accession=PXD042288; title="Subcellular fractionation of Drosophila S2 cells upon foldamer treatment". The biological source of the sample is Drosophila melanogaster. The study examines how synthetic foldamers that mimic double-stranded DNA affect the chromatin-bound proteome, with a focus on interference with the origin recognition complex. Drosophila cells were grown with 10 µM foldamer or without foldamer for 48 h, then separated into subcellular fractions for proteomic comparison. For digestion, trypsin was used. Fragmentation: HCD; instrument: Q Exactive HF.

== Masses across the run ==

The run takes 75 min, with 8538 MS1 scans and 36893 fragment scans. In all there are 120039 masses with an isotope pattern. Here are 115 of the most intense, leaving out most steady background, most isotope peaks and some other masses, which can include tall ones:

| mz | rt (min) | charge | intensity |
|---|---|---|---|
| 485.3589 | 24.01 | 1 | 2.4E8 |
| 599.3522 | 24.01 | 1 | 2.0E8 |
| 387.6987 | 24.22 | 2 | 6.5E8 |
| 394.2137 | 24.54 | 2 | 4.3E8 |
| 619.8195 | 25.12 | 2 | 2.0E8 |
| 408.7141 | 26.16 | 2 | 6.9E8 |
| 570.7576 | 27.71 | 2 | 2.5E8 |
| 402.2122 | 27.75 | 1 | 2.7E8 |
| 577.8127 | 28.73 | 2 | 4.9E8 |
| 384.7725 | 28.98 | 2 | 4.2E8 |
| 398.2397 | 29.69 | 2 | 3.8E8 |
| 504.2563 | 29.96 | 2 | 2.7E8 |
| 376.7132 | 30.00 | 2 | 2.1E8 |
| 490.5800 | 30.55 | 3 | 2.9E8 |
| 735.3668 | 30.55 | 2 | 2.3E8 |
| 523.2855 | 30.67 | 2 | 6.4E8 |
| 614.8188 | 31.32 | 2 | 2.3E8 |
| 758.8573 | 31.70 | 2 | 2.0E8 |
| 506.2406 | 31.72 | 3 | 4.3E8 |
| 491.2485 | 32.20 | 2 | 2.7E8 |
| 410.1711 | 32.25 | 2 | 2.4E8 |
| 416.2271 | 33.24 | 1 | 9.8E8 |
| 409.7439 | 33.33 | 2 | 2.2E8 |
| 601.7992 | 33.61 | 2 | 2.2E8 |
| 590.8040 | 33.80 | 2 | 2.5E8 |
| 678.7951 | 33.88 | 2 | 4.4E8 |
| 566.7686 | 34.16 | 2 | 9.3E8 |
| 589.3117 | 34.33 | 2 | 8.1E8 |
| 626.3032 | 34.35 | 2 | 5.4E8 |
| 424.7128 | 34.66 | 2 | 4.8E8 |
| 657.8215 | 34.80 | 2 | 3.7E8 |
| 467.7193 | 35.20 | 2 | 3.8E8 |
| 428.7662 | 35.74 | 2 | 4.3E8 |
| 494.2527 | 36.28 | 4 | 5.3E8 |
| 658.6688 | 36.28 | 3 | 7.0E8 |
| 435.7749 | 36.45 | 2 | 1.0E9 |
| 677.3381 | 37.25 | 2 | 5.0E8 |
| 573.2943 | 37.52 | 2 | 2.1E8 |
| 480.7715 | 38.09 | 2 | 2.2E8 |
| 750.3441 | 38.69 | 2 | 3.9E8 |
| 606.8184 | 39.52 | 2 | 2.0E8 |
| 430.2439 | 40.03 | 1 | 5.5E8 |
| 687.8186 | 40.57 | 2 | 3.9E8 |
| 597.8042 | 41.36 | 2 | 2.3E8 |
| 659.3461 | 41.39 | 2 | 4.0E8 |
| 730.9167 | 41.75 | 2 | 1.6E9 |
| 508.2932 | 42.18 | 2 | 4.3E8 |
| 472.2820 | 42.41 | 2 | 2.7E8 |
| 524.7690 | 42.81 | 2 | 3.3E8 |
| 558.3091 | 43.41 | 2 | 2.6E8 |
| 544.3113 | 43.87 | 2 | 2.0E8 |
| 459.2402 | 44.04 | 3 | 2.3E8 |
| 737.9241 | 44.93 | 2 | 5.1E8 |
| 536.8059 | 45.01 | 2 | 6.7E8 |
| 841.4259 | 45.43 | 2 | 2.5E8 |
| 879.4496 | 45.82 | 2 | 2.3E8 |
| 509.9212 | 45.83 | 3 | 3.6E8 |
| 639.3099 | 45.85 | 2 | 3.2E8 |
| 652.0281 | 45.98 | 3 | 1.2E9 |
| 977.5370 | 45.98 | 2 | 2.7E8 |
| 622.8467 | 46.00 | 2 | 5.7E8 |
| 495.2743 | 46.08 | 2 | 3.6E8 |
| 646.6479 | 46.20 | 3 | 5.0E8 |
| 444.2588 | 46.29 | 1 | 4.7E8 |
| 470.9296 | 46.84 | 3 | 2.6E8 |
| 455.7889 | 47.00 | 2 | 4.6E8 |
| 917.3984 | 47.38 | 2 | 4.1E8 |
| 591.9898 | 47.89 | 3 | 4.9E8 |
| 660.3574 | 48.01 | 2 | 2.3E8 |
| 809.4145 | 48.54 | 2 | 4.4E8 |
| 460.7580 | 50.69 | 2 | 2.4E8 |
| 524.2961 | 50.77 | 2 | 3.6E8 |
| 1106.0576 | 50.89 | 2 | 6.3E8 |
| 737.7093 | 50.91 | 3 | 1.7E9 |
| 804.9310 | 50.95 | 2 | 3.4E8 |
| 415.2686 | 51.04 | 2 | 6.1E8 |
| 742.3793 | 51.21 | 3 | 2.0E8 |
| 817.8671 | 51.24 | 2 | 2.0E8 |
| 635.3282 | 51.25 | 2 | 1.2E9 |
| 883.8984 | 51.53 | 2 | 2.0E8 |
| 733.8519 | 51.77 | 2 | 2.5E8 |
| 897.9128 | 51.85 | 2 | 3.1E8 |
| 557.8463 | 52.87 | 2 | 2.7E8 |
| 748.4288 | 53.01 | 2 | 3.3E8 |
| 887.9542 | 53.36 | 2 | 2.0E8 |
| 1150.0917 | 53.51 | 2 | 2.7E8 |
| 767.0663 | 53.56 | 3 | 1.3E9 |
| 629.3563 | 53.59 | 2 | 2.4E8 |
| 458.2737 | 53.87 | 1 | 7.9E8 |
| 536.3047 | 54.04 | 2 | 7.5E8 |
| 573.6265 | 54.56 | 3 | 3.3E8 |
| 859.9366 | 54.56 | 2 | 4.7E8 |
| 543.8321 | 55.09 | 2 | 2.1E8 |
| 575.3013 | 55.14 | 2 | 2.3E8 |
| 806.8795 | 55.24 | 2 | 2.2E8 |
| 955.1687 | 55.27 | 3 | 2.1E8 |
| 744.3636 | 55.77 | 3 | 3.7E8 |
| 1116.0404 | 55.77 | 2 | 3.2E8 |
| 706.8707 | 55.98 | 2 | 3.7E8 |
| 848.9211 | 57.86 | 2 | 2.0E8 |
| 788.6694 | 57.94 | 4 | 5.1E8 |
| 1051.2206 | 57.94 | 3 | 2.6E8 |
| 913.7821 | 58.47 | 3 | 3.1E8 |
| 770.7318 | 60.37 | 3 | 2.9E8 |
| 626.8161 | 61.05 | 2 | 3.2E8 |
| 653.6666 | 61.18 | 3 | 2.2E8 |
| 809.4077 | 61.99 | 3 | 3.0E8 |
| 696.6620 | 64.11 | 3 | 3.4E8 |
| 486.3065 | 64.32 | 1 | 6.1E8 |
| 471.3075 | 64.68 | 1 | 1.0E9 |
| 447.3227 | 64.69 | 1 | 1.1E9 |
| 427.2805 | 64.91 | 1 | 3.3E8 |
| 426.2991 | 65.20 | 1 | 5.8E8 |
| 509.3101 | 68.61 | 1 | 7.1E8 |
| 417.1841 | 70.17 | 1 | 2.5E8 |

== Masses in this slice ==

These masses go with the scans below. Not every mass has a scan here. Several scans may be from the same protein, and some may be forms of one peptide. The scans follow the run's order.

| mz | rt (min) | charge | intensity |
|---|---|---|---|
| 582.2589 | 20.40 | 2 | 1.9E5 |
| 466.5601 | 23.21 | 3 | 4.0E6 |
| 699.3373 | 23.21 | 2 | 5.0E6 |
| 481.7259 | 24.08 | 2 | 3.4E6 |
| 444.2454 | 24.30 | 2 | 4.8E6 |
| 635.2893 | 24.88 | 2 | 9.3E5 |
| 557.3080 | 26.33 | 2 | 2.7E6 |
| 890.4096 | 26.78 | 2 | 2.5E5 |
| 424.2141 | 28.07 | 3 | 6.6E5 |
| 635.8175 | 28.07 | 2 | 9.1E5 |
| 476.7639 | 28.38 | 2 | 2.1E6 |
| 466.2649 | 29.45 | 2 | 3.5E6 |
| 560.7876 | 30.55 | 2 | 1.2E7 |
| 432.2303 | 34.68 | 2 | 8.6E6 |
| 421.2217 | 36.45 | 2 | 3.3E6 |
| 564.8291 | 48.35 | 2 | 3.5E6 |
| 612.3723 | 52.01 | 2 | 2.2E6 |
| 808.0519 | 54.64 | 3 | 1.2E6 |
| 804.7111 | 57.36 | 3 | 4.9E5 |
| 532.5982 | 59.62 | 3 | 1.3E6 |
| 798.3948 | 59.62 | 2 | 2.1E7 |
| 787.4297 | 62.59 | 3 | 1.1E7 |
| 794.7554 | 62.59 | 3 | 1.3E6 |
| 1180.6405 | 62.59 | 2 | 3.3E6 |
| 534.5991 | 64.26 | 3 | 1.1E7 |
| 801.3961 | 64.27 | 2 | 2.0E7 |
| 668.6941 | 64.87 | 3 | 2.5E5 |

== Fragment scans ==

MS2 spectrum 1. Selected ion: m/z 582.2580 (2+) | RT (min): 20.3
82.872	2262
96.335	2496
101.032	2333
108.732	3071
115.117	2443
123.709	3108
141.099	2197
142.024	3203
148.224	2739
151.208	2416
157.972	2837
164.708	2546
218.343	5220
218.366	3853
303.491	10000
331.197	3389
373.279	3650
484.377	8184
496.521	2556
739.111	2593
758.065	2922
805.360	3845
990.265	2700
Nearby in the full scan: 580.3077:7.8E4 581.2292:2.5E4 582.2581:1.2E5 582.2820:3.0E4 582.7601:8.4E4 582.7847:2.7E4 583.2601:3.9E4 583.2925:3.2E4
Call: EAASSEEEPSK
Match probability: 60%
Not ruled out: anything else (40%)
Assigned peaks: {"331.20": "y3", "805.36": "y7"}

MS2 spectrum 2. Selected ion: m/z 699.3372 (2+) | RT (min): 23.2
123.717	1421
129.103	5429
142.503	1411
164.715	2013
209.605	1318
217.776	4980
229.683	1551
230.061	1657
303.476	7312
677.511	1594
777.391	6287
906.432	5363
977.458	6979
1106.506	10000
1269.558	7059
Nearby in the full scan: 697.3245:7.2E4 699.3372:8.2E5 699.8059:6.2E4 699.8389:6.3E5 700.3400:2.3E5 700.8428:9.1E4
Call: KYEAEGSSVNSAR
Match probability: 90%
Assigned peaks: {"777.39": "y8", "906.43": "y9", "977.46": "y10", "1106.51": "y11", "1269.56": "y12"}

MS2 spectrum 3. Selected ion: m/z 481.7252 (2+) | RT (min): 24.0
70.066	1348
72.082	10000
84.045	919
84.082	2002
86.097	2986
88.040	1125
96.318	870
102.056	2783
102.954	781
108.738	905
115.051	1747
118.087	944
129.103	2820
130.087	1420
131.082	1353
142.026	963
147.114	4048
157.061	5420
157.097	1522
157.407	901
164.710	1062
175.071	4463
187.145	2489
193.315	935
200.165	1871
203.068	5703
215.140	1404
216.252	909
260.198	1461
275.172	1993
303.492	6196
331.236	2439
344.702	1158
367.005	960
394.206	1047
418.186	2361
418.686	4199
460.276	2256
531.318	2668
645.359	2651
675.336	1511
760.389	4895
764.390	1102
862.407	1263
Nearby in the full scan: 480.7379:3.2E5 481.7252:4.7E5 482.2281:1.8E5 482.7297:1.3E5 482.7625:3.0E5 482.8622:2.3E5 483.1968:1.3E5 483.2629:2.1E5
Call: SDDNAEALK
Match probability: 99%
Assigned peaks: {"84.05": "immonium E-H2O", "84.08": "immonium K-NH3", "86.10": "immonium L/I", "88.04": "immonium D", "102.06": "immonium E", "129.10": "y1-H2O", "130.09": "y1-NH3", "147.11": "y1", "175.07": "a2", "203.07": "b2", "260.20": "y2", "331.24": "y3", "460.28": "y4", "531.32": "y5", "645.36": "y6", "760.39": "y7"}

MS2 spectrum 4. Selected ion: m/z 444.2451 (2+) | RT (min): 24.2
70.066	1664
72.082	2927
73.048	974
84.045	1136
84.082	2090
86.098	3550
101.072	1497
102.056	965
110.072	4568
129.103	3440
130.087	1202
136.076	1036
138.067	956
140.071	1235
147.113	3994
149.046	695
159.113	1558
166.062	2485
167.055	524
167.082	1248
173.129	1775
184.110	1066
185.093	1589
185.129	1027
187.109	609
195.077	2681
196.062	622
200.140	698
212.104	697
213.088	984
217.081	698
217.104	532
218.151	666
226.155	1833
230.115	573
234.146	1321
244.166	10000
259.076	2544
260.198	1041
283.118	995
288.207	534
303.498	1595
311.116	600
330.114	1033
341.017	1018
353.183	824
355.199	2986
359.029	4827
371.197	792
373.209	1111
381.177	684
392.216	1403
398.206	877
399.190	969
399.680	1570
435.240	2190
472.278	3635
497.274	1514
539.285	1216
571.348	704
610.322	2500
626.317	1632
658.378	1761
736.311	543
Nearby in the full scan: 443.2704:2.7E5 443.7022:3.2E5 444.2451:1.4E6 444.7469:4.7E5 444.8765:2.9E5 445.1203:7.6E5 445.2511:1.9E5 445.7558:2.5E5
Call: QTSVVEPK
Match probability: 99%
Assigned peaks: {"70.07": "immonium P", "72.08": "immonium V", "84.05": "immonium E-H2O", "84.08": "immonium K-NH3", "101.07": "a1", "102.06": "immonium E", "129.10": "y1-H2O", "130.09": "y1-NH3", "147.11": "y1", "212.10": "b2-H2O", "213.09": "b2-NH3", "226.16": "y2-H2O", "230.12": "b2", "244.17": "y2", "355.20": "y3-H2O", "373.21": "y3", "398.21": "b4-H2O", "399.19": "b4-NH3", "435.24": "precursor-H2O++", "472.28": "y4", "497.27": "b5-H2O", "571.35": "y5", "626.32": "b6-H2O", "658.38": "y6"}

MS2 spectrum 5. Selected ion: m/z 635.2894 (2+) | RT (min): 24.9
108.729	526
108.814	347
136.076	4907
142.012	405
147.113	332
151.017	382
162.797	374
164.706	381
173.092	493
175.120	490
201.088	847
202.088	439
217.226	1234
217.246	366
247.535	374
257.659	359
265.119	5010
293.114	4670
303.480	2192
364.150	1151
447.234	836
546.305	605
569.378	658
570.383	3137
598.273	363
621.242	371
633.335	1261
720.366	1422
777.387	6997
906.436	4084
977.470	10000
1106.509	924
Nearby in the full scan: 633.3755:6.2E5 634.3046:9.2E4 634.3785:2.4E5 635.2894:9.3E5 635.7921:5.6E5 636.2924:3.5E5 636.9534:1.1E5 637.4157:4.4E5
Compared with scan 2, the neutral mass is about 128.10 Da lighter. Recurring here: that scan's y8, y9, y10 and y11.
Call: YEAEGSSVNSAR
Match probability: 99%
Assigned peaks: {"136.08": "immonium Y", "173.09": "int(EA-CO)", "175.12": "y1", "201.09": "int(EA)", "265.12": "a2", "293.11": "b2", "364.15": "b3", "447.23": "y4", "546.31": "y5", "633.34": "y6", "720.37": "y7", "777.39": "y8", "906.44": "y9", "977.47": "y10", "1106.51": "y11"}

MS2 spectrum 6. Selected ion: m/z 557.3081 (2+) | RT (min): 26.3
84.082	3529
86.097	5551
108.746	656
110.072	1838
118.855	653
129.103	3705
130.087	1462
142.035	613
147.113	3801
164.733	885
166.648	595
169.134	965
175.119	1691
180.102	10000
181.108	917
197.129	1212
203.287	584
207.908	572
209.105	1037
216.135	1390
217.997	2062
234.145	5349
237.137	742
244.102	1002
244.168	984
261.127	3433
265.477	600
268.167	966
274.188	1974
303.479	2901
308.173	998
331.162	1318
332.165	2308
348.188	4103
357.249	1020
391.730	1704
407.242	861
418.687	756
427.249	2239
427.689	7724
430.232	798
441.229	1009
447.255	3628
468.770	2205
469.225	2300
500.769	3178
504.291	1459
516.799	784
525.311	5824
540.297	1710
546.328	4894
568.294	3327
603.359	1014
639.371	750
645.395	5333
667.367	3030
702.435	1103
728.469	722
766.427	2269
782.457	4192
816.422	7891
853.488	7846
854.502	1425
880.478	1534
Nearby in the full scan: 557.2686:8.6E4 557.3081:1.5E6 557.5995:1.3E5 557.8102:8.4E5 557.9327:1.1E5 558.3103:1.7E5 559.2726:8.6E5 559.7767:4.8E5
Call: IM[Oxidation]AHVVVNSK
Match probability: 99%
Assigned peaks: {"84.08": "immonium K-NH3", "86.10": "immonium L/I", "110.07": "immonium H", "129.10": "y1-H2O", "130.09": "y1-NH3", "147.11": "y1", "181.11": "int(AH-CO)", "197.13": "b2-CH4SO", "209.11": "int(AH)", "216.14": "y2-H2O", "234.15": "y2", "237.14": "int(HV)", "261.13": "b2", "268.17": "b3-CH4SO", "308.17": "int(AHV)", "331.16": "y3-NH3", "332.17": "b3", "348.19": "y3", "391.73": "y7++", "407.24": "int(AHVV)", "427.25": "y8++", "430.23": "y4-NH3", "441.23": "a4", "447.26": "y4", "468.77": "y9-CH4SO++", "469.23": "b4", "500.77": "y9++", "504.29": "b5-CH4SO", "525.31": "precursor-CH4SO++", "540.30": "a5", "546.33": "y5", "568.29": "b5", "603.36": "b6-CH4SO", "645.40": "y6", "667.37": "b6", "702.44": "b7-CH4SO", "766.43": "b7", "782.46": "y7", "853.49": "y8", "880.48": "b8"}

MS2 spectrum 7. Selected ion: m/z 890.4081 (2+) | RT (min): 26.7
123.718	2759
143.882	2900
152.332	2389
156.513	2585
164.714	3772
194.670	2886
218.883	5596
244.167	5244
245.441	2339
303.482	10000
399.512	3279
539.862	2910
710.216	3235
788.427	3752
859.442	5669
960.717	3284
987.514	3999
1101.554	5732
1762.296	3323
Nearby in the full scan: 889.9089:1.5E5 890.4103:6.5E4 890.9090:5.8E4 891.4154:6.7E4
Call: SSGETSENGAATETAAAPK with an M+1 precursor
Match probability: 90%
Assigned peaks: {"244.17": "y2", "788.43": "y8", "859.44": "y9", "987.51": "y11", "1101.55": "y12"}

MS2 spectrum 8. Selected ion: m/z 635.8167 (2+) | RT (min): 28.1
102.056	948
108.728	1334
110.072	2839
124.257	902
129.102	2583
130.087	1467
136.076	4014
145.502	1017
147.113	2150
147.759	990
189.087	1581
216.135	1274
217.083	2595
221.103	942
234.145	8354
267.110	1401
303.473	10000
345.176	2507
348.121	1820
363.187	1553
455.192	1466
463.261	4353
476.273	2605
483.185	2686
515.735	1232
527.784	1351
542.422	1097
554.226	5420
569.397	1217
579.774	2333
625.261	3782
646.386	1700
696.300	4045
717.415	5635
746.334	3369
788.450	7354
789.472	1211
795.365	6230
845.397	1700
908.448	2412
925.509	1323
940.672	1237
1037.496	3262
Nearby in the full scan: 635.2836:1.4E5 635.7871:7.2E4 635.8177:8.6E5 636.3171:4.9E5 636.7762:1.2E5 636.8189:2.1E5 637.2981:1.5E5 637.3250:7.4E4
Call: SEEHAAAVLESK
Match probability: 99%
Assigned peaks: {"102.06": "immonium E", "110.07": "immonium H", "129.10": "y1-H2O", "130.09": "y1-NH3", "147.11": "y1", "189.09": "a2", "216.14": "y2-H2O", "217.08": "b2", "234.15": "y2", "267.11": "int(EH)", "345.18": "y3-H2O", "363.19": "y3", "455.19": "a4", "463.26": "y9++", "476.27": "y4", "483.19": "b4", "527.78": "y10++", "554.23": "b5", "625.26": "b6", "646.39": "y6", "696.30": "b7", "717.42": "y7", "788.45": "y8", "795.37": "b8", "908.45": "b9", "925.51": "y9", "1037.50": "b10"}

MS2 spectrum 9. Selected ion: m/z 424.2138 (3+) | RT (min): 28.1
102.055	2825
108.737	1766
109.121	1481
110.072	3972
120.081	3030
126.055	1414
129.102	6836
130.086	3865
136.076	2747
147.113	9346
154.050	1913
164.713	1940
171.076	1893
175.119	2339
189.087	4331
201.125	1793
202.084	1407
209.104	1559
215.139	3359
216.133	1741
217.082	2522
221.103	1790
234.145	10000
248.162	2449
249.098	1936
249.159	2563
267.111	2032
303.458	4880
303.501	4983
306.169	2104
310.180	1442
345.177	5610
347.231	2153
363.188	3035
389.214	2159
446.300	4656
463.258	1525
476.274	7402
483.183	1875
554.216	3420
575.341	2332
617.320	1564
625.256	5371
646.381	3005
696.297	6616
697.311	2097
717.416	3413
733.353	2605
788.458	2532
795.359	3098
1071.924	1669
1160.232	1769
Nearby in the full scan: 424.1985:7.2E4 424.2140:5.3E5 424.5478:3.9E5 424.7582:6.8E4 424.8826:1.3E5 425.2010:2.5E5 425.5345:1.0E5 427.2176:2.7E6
The same neutral mass as scan 8, at another charge and at about the same time. Recurring here: scan 8's y1, y2, y3, y4, y6, y7, y8 and y9++.
Call: SEEHAAAVLESK
Match probability: 99%
Assigned peaks: {"102.06": "immonium E", "110.07": "immonium H", "129.10": "y1-H2O", "130.09": "y1-NH3", "147.11": "y1", "189.09": "a2", "209.10": "int(HA)", "216.13": "y2-H2O", "217.08": "b2", "234.15": "y2", "249.10": "int(EH-H2O)", "267.11": "int(EH)", "345.18": "y3-H2O", "363.19": "y3", "463.26": "y9++", "476.27": "y4", "483.18": "b4", "554.22": "b5", "575.34": "y5", "625.26": "b6", "646.38": "y6", "696.30": "b7", "717.42": "y7", "788.46": "y8", "795.36": "b8"}

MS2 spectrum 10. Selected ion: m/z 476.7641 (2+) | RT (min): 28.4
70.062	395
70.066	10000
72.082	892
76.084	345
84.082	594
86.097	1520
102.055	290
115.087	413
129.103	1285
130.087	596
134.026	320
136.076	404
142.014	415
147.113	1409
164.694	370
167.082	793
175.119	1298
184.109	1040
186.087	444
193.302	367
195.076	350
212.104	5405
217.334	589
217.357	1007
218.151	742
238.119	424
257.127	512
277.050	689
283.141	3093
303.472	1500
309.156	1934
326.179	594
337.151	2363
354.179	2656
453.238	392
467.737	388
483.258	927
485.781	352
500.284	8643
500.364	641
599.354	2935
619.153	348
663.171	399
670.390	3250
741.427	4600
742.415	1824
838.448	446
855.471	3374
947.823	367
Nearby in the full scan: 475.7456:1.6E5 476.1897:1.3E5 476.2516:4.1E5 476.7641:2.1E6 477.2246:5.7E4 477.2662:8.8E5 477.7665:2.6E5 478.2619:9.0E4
Call: PNAAVPVER
Match probability: 99%
Assigned peaks: {"70.07": "immonium P", "72.08": "immonium V", "102.06": "immonium E", "175.12": "y1", "184.11": "a2", "186.09": "int(NA)", "195.08": "b2-NH3", "212.10": "b2", "257.13": "int(NAA)", "283.14": "b3", "337.15": "b4-NH3", "354.18": "b4", "483.26": "y4-NH3", "500.28": "y4", "599.35": "y5", "670.39": "y6", "741.43": "y7", "838.45": "y8-NH3", "855.47": "y8"}

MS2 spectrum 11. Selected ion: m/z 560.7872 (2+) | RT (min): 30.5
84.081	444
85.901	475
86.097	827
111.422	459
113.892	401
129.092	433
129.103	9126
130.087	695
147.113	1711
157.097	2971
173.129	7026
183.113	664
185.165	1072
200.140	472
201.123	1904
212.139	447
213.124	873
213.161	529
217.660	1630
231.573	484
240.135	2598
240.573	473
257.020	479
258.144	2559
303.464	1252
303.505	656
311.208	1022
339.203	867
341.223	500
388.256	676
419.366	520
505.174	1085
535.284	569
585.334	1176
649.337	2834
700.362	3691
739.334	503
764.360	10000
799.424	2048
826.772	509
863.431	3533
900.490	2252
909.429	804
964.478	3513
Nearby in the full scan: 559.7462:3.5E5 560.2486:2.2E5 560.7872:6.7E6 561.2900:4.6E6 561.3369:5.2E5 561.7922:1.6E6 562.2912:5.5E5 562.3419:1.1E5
Call: GVTVDNM[Oxidation]QIK
Match probability: 99%
Assigned peaks: {"84.08": "immonium K-NH3", "86.10": "immonium L/I", "129.10": "a2", "130.09": "y1-NH3", "147.11": "y1", "157.10": "b2", "173.13": "int(VT-CO)", "183.11": "int(VT-H2O)", "201.12": "int(VT)", "240.14": "b3-H2O", "258.14": "b3", "339.20": "b4-H2O", "388.26": "y3", "505.17": "int(DNM[Oxidation]Q)", "585.33": "y5-CH4SO", "649.34": "y5", "700.36": "y6-CH4SO", "764.36": "y6", "863.43": "y7", "964.48": "y8"}

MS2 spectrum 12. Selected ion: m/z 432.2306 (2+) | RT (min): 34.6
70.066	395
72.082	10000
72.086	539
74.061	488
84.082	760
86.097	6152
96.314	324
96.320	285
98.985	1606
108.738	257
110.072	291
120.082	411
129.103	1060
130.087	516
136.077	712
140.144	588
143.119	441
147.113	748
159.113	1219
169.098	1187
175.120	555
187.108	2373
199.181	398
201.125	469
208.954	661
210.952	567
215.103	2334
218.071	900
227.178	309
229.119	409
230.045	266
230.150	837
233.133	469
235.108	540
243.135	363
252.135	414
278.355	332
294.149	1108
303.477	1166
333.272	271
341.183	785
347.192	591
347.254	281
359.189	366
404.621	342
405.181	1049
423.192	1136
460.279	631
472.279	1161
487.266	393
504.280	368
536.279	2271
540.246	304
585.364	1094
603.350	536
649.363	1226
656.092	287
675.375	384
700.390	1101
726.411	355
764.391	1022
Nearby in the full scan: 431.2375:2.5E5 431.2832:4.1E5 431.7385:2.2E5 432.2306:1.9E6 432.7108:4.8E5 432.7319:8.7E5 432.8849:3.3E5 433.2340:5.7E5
Call: VDILEM[Oxidation]K
Match probability: 99%
Assigned peaks: {"72.08": "immonium V", "84.08": "immonium K-NH3", "86.10": "immonium L/I", "129.10": "y1-H2O", "130.09": "y1-NH3", "147.11": "y1", "187.11": "a2", "199.18": "int(IL-CO)", "201.13": "int(DI-CO)", "215.10": "b2", "227.18": "int(IL)", "229.12": "int(DI)", "230.15": "y2-CH4SO", "243.14": "int(LE)", "294.15": "y2", "405.18": "y3-H2O", "423.19": "y3", "472.28": "y4-CH4SO", "536.28": "y4", "585.36": "y5-CH4SO", "649.36": "y5", "700.39": "y6-CH4SO", "764.39": "y6"}

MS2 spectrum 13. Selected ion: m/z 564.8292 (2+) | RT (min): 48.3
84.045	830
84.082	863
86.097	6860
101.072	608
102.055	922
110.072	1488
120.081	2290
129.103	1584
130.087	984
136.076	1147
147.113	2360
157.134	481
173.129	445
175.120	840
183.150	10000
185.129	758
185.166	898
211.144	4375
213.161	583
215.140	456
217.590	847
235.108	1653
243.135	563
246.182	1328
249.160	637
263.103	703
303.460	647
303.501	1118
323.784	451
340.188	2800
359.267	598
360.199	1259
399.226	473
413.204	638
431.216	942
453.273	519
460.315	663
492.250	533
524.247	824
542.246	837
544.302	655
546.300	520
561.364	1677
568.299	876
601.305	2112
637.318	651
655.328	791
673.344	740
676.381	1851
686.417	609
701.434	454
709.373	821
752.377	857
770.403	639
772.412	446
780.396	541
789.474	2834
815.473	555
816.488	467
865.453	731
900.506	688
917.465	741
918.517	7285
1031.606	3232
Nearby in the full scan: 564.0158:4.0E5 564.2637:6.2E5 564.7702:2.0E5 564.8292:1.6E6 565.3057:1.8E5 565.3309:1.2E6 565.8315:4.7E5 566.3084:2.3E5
Call: PLEIDTTLVK
Match probability: 99%
Assigned peaks: {"84.05": "immonium E-H2O", "84.08": "immonium K-NH3", "86.10": "immonium L/I", "102.06": "immonium E", "129.10": "y1-H2O", "130.09": "y1-NH3", "147.11": "y1", "183.15": "a2", "185.17": "int(LV-CO)", "211.14": "b2", "213.16": "int(LV)", "215.14": "int(TL)", "243.14": "int(LE)", "246.18": "y2", "340.19": "b3", "359.27": "y3", "431.22": "int(IDTT)", "453.27": "b4", "460.32": "y4", "561.36": "y5", "568.30": "b5", "676.38": "y6", "752.38": "b7-H2O", "770.40": "b7", "789.47": "y7", "900.51": "y8-H2O", "918.52": "y8", "1031.61": "y9"}

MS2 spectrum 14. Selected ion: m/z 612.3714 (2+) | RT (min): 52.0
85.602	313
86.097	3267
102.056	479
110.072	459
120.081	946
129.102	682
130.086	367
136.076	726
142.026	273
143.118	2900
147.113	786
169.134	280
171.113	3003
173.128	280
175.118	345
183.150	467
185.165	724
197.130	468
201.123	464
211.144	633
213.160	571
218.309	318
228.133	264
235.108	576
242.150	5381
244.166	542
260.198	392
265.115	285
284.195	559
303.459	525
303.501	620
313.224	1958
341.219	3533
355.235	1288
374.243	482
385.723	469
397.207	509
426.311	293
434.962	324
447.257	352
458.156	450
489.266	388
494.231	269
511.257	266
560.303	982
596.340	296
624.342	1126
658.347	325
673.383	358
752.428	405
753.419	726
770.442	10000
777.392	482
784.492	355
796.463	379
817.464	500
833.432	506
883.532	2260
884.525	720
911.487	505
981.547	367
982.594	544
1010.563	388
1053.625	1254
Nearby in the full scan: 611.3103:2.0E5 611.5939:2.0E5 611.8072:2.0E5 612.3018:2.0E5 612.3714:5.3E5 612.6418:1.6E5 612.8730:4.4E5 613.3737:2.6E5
Call: AVAVIPLADNLK
Match probability: 99%
Assigned peaks: {"86.10": "immonium L/I", "129.10": "y1-H2O", "130.09": "y1-NH3", "143.12": "a2", "147.11": "y1", "171.11": "b2", "183.15": "int(IP-CO)", "185.17": "int(VI-CO)", "211.14": "int(IP)", "213.16": "int(VI)", "228.13": "int(NL)", "242.15": "b3", "260.20": "y2", "284.20": "int(AVI)", "313.22": "a4", "341.22": "b4", "374.24": "y3", "385.72": "y7++", "397.21": "int(PLAD)", "489.27": "y4", "560.30": "y5", "673.38": "y6", "752.43": "y7-H2O", "753.42": "y7-NH3", "770.44": "y7", "883.53": "y8", "982.59": "y9", "1053.63": "y10"}

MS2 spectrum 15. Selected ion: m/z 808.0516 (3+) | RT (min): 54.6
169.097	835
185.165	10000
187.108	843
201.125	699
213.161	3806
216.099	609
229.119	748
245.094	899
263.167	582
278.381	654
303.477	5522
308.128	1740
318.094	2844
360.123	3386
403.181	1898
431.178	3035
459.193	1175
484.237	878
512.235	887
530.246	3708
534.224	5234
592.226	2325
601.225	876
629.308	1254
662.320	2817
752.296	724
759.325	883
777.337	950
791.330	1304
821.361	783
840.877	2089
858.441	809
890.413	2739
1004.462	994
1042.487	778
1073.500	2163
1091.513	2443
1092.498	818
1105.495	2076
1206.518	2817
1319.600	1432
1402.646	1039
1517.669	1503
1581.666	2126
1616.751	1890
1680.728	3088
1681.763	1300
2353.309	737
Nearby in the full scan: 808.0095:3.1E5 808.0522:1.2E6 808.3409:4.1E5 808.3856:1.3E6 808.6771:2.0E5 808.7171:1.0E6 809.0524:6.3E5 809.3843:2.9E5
Call: LVSDDLVVDM[+15.9949]IDSNLDKPEC[+58.0055]K
Match probability: 90%
Assigned peaks: {"169.10": "int(VS-H2O)", "185.17": "a2", "187.11": "int(VS)", "213.16": "b2", "229.12": "int(DL)", "308.13": "y2", "318.09": "int(SDD)", "431.18": "int(SDDL)", "512.24": "b5-H2O", "530.25": "b5", "534.22": "y4", "662.32": "y5", "759.33": "y6-H2O", "777.34": "y6", "791.33": "y13++", "840.88": "y14++", "890.41": "y7", "1004.46": "y8", "1073.50": "y9-H2O", "1091.51": "y9", "1105.50": "y19++", "1206.52": "y10", "1319.60": "y11", "1402.65": "y12-CH4SO", "1517.67": "y13-CH4SO", "1581.67": "y13", "1616.75": "y14-CH4SO", "1680.73": "y14"}

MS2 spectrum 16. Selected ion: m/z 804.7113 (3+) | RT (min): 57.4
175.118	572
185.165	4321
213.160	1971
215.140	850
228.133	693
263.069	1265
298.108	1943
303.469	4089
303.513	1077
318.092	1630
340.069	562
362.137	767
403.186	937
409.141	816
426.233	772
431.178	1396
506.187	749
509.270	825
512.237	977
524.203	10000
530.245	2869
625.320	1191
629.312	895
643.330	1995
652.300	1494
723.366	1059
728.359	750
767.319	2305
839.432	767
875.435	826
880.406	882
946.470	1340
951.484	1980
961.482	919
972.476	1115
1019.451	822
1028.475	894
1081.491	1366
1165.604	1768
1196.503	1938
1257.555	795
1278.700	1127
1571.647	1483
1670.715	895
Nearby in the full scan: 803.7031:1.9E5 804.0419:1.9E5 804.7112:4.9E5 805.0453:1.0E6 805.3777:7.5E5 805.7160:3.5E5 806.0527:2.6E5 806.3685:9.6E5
Call: LVSDDLVVDM[+15.9949]IDSNLDKPEC[+47.9847]K
Match probability: 40%
Not ruled out: anything else (60%)
Assigned peaks: {"185.17": "a2", "213.16": "b2", "228.13": "int(NL)", "263.07": "int(DM[+15.9949])", "298.11": "y2", "318.09": "int(SDD)", "362.14": "int(VDM[+15.9949])", "409.14": "y3-H2O", "431.18": "int(SDDL)", "506.19": "y4-H2O", "512.24": "b5-H2O", "524.20": "y4", "530.25": "b5", "625.32": "b6-H2O", "643.33": "b6", "652.30": "y5", "767.32": "y6", "880.41": "y7", "1081.49": "y9", "1196.50": "y10", "1571.65": "y13", "1670.72": "y14"}

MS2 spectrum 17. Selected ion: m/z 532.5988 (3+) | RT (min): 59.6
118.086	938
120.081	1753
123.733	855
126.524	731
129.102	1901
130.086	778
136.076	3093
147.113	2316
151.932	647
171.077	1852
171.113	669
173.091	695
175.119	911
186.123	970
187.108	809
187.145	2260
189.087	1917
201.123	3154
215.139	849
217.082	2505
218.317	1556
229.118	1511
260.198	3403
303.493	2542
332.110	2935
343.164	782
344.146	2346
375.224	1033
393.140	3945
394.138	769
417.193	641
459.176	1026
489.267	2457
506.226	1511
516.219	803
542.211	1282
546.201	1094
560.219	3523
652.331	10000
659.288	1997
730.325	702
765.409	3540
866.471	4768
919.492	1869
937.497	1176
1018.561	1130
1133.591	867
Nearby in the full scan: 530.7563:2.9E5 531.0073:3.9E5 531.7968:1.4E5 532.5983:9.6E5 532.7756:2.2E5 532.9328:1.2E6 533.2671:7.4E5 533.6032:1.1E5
Call: TDDIDVATLYNDLK
Match probability: 99%
Assigned peaks: {"129.10": "y1-H2O", "130.09": "y1-NH3", "136.08": "immonium Y", "147.11": "y1", "171.11": "int(VA)", "173.09": "int(AT)", "187.15": "int(TL-CO)", "189.09": "a2", "201.12": "int(DI-CO)", "215.14": "int(TL)", "217.08": "b2", "229.12": "int(DI)", "260.20": "y2", "332.11": "b3", "343.16": "int(NDL)", "344.15": "int(DDI)", "375.22": "y3", "393.14": "int(YND)", "459.18": "int(DDID)", "489.27": "y4", "506.23": "int(LYND)", "542.21": "b5-H2O", "560.22": "b5", "652.33": "y5", "659.29": "b6", "730.33": "b7", "765.41": "y6", "866.47": "y7", "919.49": "y8-H2O", "937.50": "y8", "1018.56": "y9-H2O", "1133.59": "y10-H2O"}

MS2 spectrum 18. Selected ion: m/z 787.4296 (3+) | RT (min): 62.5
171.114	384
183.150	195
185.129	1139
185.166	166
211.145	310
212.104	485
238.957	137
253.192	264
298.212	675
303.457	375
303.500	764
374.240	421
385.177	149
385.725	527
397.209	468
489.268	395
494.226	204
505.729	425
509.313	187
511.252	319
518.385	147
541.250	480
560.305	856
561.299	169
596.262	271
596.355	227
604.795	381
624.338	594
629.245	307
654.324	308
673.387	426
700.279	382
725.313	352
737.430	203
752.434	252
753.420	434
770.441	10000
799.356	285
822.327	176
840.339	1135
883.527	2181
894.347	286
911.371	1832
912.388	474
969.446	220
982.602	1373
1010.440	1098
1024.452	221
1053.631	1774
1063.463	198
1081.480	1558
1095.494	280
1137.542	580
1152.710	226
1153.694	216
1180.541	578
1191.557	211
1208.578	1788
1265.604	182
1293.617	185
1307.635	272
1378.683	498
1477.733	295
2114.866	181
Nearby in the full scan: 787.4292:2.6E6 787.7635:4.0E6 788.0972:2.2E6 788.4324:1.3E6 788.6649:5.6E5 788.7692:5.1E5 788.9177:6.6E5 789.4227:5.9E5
Compared with scan 14, this peptide measures about 1136.54 Da heavier. Recurring here: that scan's y4, y5, y6, y7, y7++, y8, y9 and y10. Shifted by that mass: scan 14's b2 to 1307.64 (b13 here), b3 to 1378.68 (b14 here), b4 to 1477.73 (b15 here).
Call: ALIPNPSAEEDAVAVIPLADNLK
Match probability: 99%
Assigned peaks: {"171.11": "int(AV)", "183.15": "int(IP-CO)", "185.13": "b2", "211.15": "int(IP)", "212.10": "int(PN)", "298.21": "b3", "374.24": "y3", "385.73": "y7++", "397.21": "int(PLAD)", "489.27": "y4", "509.31": "b5", "511.25": "int(PLADN)", "560.31": "y5", "624.34": "int(PLADNL)", "629.25": "int(PSAEED)", "673.39": "y6", "752.43": "y7-H2O", "753.42": "y7-NH3", "770.44": "y7", "883.53": "y8", "982.60": "y9", "1053.63": "y10", "1137.54": "b11", "1152.71": "y11", "1191.56": "b12-NH3", "1208.58": "b12", "1307.64": "b13", "1378.68": "b14", "1477.73": "b15"}

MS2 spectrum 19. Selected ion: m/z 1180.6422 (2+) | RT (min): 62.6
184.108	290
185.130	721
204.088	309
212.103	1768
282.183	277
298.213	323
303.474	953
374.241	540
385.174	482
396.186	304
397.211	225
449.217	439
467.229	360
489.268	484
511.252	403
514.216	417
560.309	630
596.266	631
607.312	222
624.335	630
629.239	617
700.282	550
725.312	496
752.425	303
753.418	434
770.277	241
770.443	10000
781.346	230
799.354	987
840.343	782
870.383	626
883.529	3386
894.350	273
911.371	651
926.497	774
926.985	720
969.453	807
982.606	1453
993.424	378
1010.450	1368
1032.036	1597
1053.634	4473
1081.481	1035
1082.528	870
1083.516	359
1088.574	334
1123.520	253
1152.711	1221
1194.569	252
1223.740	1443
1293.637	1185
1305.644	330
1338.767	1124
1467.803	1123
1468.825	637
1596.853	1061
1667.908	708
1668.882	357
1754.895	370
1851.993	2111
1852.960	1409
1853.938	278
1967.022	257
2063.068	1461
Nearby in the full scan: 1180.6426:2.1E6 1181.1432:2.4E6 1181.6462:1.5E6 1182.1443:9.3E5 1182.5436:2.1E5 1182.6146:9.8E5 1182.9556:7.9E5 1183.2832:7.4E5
The same neutral mass as scan 18, at another charge and at about the same time. Recurring here: scan 18's y3, y4, y5, y7, y8, y9, y10 and y11.
Call: ALIPNPSAEEDAVAVIPLADNLK
Match probability: 99%
Assigned peaks: {"184.11": "int(PN-CO)", "185.13": "b2", "212.10": "int(PN)", "282.18": "int(PLA)", "298.21": "b3", "374.24": "y3", "385.17": "int(PSAE)", "396.19": "int(PNPS)", "397.21": "int(PLAD)", "467.23": "int(PNPSA)", "489.27": "y4", "511.25": "int(PLADN)", "514.22": "int(PSAEE)", "560.31": "y5", "596.27": "int(PNPSAE)", "624.34": "int(PLADNL)", "629.24": "int(PSAEED)", "752.43": "y7-H2O", "753.42": "y7-NH3", "770.44": "y7", "883.53": "y8", "926.50": "y18++", "982.61": "y9", "1032.04": "y20++", "1053.63": "y10", "1088.57": "y21++", "1152.71": "y11", "1223.74": "y12", "1338.77": "y13", "1467.80": "y14", "1596.85": "y15", "1667.91": "y16", "1754.90": "y17", "1851.99": "y18", "2063.07": "y20"}

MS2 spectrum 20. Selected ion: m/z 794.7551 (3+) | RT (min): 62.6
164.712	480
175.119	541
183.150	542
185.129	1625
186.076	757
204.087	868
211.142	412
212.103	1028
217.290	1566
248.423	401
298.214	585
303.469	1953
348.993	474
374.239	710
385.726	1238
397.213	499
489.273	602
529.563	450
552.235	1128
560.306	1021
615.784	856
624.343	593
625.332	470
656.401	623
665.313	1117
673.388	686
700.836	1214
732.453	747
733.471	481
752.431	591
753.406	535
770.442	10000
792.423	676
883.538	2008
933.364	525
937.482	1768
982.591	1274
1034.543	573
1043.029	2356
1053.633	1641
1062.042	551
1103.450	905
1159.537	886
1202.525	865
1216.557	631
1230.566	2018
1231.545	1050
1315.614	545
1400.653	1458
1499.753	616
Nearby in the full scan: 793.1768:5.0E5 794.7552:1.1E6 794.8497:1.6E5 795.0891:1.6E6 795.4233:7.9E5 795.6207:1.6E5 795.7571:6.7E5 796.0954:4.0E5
Relative to scan 19, the neutral mass is about 21.97 Da heavier. The peaks in common include that scan's b3, y3, y4, y5, y7, y8, y9 and y10. Shifted by that mass, divided by the ion's charge: that scan's y18++ to 937.48, y20++ to 1043.03.
Call: ALIPNPSAEEDAVAVIPLADNLK + a sodium ion in place of a proton (+21.982 Da) (site open)
Match probability: 90%
Assigned peaks: {"185.13": "b2", "212.10": "int(PN)", "298.21": "b3", "374.24": "y3", "385.73": "y7++", "489.27": "y4", "560.31": "y5", "673.39": "y6", "752.43": "y7-H2O", "753.41": "y7-NH3", "770.44": "y7", "883.54": "y8", "937.48": "y18++", "982.59": "y9", "1043.03": "y20++", "1053.63": "y10", "1159.54": "b11", "1230.57": "b12", "1400.65": "b14", "1499.75": "b15"}

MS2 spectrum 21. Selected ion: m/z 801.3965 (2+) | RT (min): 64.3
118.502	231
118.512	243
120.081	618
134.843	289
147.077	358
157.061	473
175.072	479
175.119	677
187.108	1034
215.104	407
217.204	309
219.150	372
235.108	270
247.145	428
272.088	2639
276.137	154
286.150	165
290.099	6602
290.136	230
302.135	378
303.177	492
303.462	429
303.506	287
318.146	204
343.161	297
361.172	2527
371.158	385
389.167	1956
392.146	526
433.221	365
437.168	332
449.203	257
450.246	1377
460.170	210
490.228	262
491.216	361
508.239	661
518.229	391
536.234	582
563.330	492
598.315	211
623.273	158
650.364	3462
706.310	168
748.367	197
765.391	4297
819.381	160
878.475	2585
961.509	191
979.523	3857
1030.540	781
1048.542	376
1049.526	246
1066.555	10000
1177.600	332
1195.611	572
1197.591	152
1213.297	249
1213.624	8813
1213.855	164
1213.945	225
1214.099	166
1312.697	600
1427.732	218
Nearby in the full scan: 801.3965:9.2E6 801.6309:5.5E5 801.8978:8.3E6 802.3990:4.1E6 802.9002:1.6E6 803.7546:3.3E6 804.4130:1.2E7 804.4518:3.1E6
Call: SSDVFSTIDSIFQR
Match probability: 99%
Assigned peaks: {"120.08": "immonium F", "147.08": "a2", "157.06": "b2-H2O", "175.07": "b2", "175.12": "y1", "187.11": "int(DV-CO)", "215.10": "int(DV)", "219.15": "int(VF-CO)", "235.11": "int(FS)", "247.15": "int(VF)", "272.09": "b3-H2O", "276.14": "int(FQ)", "286.15": "y2-NH3", "290.10": "b3", "302.14": "int(SDV)", "303.18": "y2", "361.17": "a4", "371.16": "b4-H2O", "389.17": "b4", "433.22": "y3-NH3", "449.20": "int(SDVF)", "450.25": "y3", "508.24": "a5", "518.23": "b5-H2O", "536.23": "b5", "563.33": "y4", "598.32": "y10-H2O++", "623.27": "b6", "650.36": "y5", "706.31": "b7-H2O", "748.37": "y6-NH3", "765.39": "y6", "878.48": "y7", "961.51": "y8-H2O", "979.52": "y8", "1048.54": "y9-H2O", "1049.53": "y9-NH3", "1066.56": "y9", "1195.61": "y10-H2O", "1213.62": "y10", "1312.70": "y11", "1427.73": "y12"}

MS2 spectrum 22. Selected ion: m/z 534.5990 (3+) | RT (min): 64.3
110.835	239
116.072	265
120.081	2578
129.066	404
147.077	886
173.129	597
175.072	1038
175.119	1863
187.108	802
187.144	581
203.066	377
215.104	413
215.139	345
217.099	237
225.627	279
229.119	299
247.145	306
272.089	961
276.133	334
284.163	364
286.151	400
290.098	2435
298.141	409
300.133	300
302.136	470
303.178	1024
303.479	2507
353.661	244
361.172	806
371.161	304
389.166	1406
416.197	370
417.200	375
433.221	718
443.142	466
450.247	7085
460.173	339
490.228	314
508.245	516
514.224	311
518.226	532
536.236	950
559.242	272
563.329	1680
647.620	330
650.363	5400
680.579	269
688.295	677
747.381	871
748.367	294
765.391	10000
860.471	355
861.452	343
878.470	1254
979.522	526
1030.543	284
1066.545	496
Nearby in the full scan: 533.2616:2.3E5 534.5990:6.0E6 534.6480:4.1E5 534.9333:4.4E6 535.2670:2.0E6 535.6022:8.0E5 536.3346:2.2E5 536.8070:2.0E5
The same neutral mass as scan 21, in a different charge state and at about the same time. Recurring here: scan 21's y2, y3, y4, y5, y6, y7, y8 and y9.
Call: SSDVFSTIDSIFQR
Match probability: 99%
Assigned peaks: {"120.08": "immonium F", "147.08": "a2", "175.07": "b2", "175.12": "y1", "187.11": "int(DV-CO)", "187.14": "int(TI-CO)", "203.07": "int(SD)", "215.10": "int(DV)", "215.14": "int(TI)", "225.63": "y3++", "229.12": "int(ID)", "247.15": "int(VF)", "272.09": "b3-H2O", "276.13": "int(FQ)", "286.15": "y2-NH3", "290.10": "b3", "302.14": "int(SDV)", "303.18": "y2", "361.17": "a4", "371.16": "b4-H2O", "389.17": "b4", "417.20": "int(STID)", "433.22": "y3-NH3", "450.25": "y3", "508.25": "a5", "518.23": "b5-H2O", "536.24": "b5", "563.33": "y4", "650.36": "y5", "747.38": "y6-H2O", "748.37": "y6-NH3", "765.39": "y6", "860.47": "y7-H2O", "861.45": "y7-NH3", "878.47": "y7", "979.52": "y8", "1066.55": "y9"}

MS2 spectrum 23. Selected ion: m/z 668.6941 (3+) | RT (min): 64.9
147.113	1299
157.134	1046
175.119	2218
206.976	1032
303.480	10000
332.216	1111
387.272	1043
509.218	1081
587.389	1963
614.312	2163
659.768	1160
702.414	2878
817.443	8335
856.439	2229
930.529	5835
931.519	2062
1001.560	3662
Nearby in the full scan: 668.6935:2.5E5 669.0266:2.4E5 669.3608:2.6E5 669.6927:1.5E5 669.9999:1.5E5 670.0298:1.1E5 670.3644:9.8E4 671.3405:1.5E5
Call: TNLDAVIEFAIDDSLLVR
Match probability: 99%
Assigned peaks: {"175.12": "y1", "387.27": "y3", "587.39": "y5", "614.31": "b6", "702.41": "y6", "817.44": "y7", "856.44": "b8", "930.53": "y8", "1001.56": "y9"}

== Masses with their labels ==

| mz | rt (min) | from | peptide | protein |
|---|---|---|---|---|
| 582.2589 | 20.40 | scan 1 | EAASSEEEPSK (uncertain) | LD45254p (Q9V9U3), if the peptide is right |
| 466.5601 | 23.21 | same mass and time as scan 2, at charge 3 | KYEAEGSSVNSAR | blanks |
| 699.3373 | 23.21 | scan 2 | KYEAEGSSVNSAR | blanks |
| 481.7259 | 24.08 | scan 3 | SDDNAEALK | Ak2 |
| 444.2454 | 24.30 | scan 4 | QTSVVEPK | blanks |
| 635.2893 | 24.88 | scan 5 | YEAEGSSVNSAR | blanks |
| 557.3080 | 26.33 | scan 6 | IM[Oxidation]AHVVVNSK | blanks |
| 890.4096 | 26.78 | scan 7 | SSGETSENGAATETAAAPK with an M+1 precursor | LD45254p (Q9V9U3) |
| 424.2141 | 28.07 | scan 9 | SEEHAAAVLESK | LD45254p (Q9V9U3) |
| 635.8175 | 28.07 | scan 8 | SEEHAAAVLESK | LD45254p (Q9V9U3) |
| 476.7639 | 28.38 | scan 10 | PNAAVPVER | Ak2 |
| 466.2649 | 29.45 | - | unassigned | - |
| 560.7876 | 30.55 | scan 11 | GVTVDNM[Oxidation]QIK | blanks |
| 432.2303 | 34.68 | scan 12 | VDILEM[Oxidation]K | blanks |
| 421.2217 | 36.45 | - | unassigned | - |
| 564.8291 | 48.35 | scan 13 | PLEIDTTLVK | LD45254p (Q9V9U3) |
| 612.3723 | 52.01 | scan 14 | AVAVIPLADNLK | blanks |
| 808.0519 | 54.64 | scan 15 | LVSDDLVVDM[+15.9949]IDSNLDKPEC[+58.0055]K | Ak2 |
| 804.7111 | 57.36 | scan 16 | LVSDDLVVDM[+15.9949]IDSNLDKPEC[+47.9847]K (only a guess) | Ak2, if the peptide is right |
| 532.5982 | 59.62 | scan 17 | TDDIDVATLYNDLK | blanks |
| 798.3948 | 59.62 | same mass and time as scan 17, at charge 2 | TDDIDVATLYNDLK | blanks |
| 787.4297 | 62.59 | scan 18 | ALIPNPSAEEDAVAVIPLADNLK | blanks |
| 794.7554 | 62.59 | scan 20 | ALIPNPSAEEDAVAVIPLADNLK with a sodium ion in place of a proton (+21.982 Da) (unlocalised) | blanks |
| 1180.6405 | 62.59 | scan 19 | ALIPNPSAEEDAVAVIPLADNLK | blanks |
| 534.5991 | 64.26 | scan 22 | SSDVFSTIDSIFQR | Ak2 |
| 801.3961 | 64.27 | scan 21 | SSDVFSTIDSIFQR | Ak2 |
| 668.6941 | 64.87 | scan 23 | TNLDAVIEFAIDDSLLVR | Ak2 |

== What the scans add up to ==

- Scans 2, 4, 5, 6, 11, 12, 14, 17, 18, 19 and 20: 9 peptides of SD13619p (blanks, Q8MRY4). These scans cover residues 14-20, 22-44, 121-130, 137-159, 211-224 and 227-234 of its 314 residues.
- Scans 3, 10, 15, 21, 22 and 23: 5 peptides of Adenylate kinase 2 (Ak2, Q9U915). These scans cover residues 3-11, 76-96, 123-140, 179-187 and 219-232 of its 240 residues. Scan 16 may belong here too.
- Scans 7, 8, 9 and 13: 3 peptides of LD45254p (anon-WO0118547.398, Q9V9U3). These scans cover residues 221-239, 276-287 and 435-444 of its 489 residues. Scan 1 may belong here too.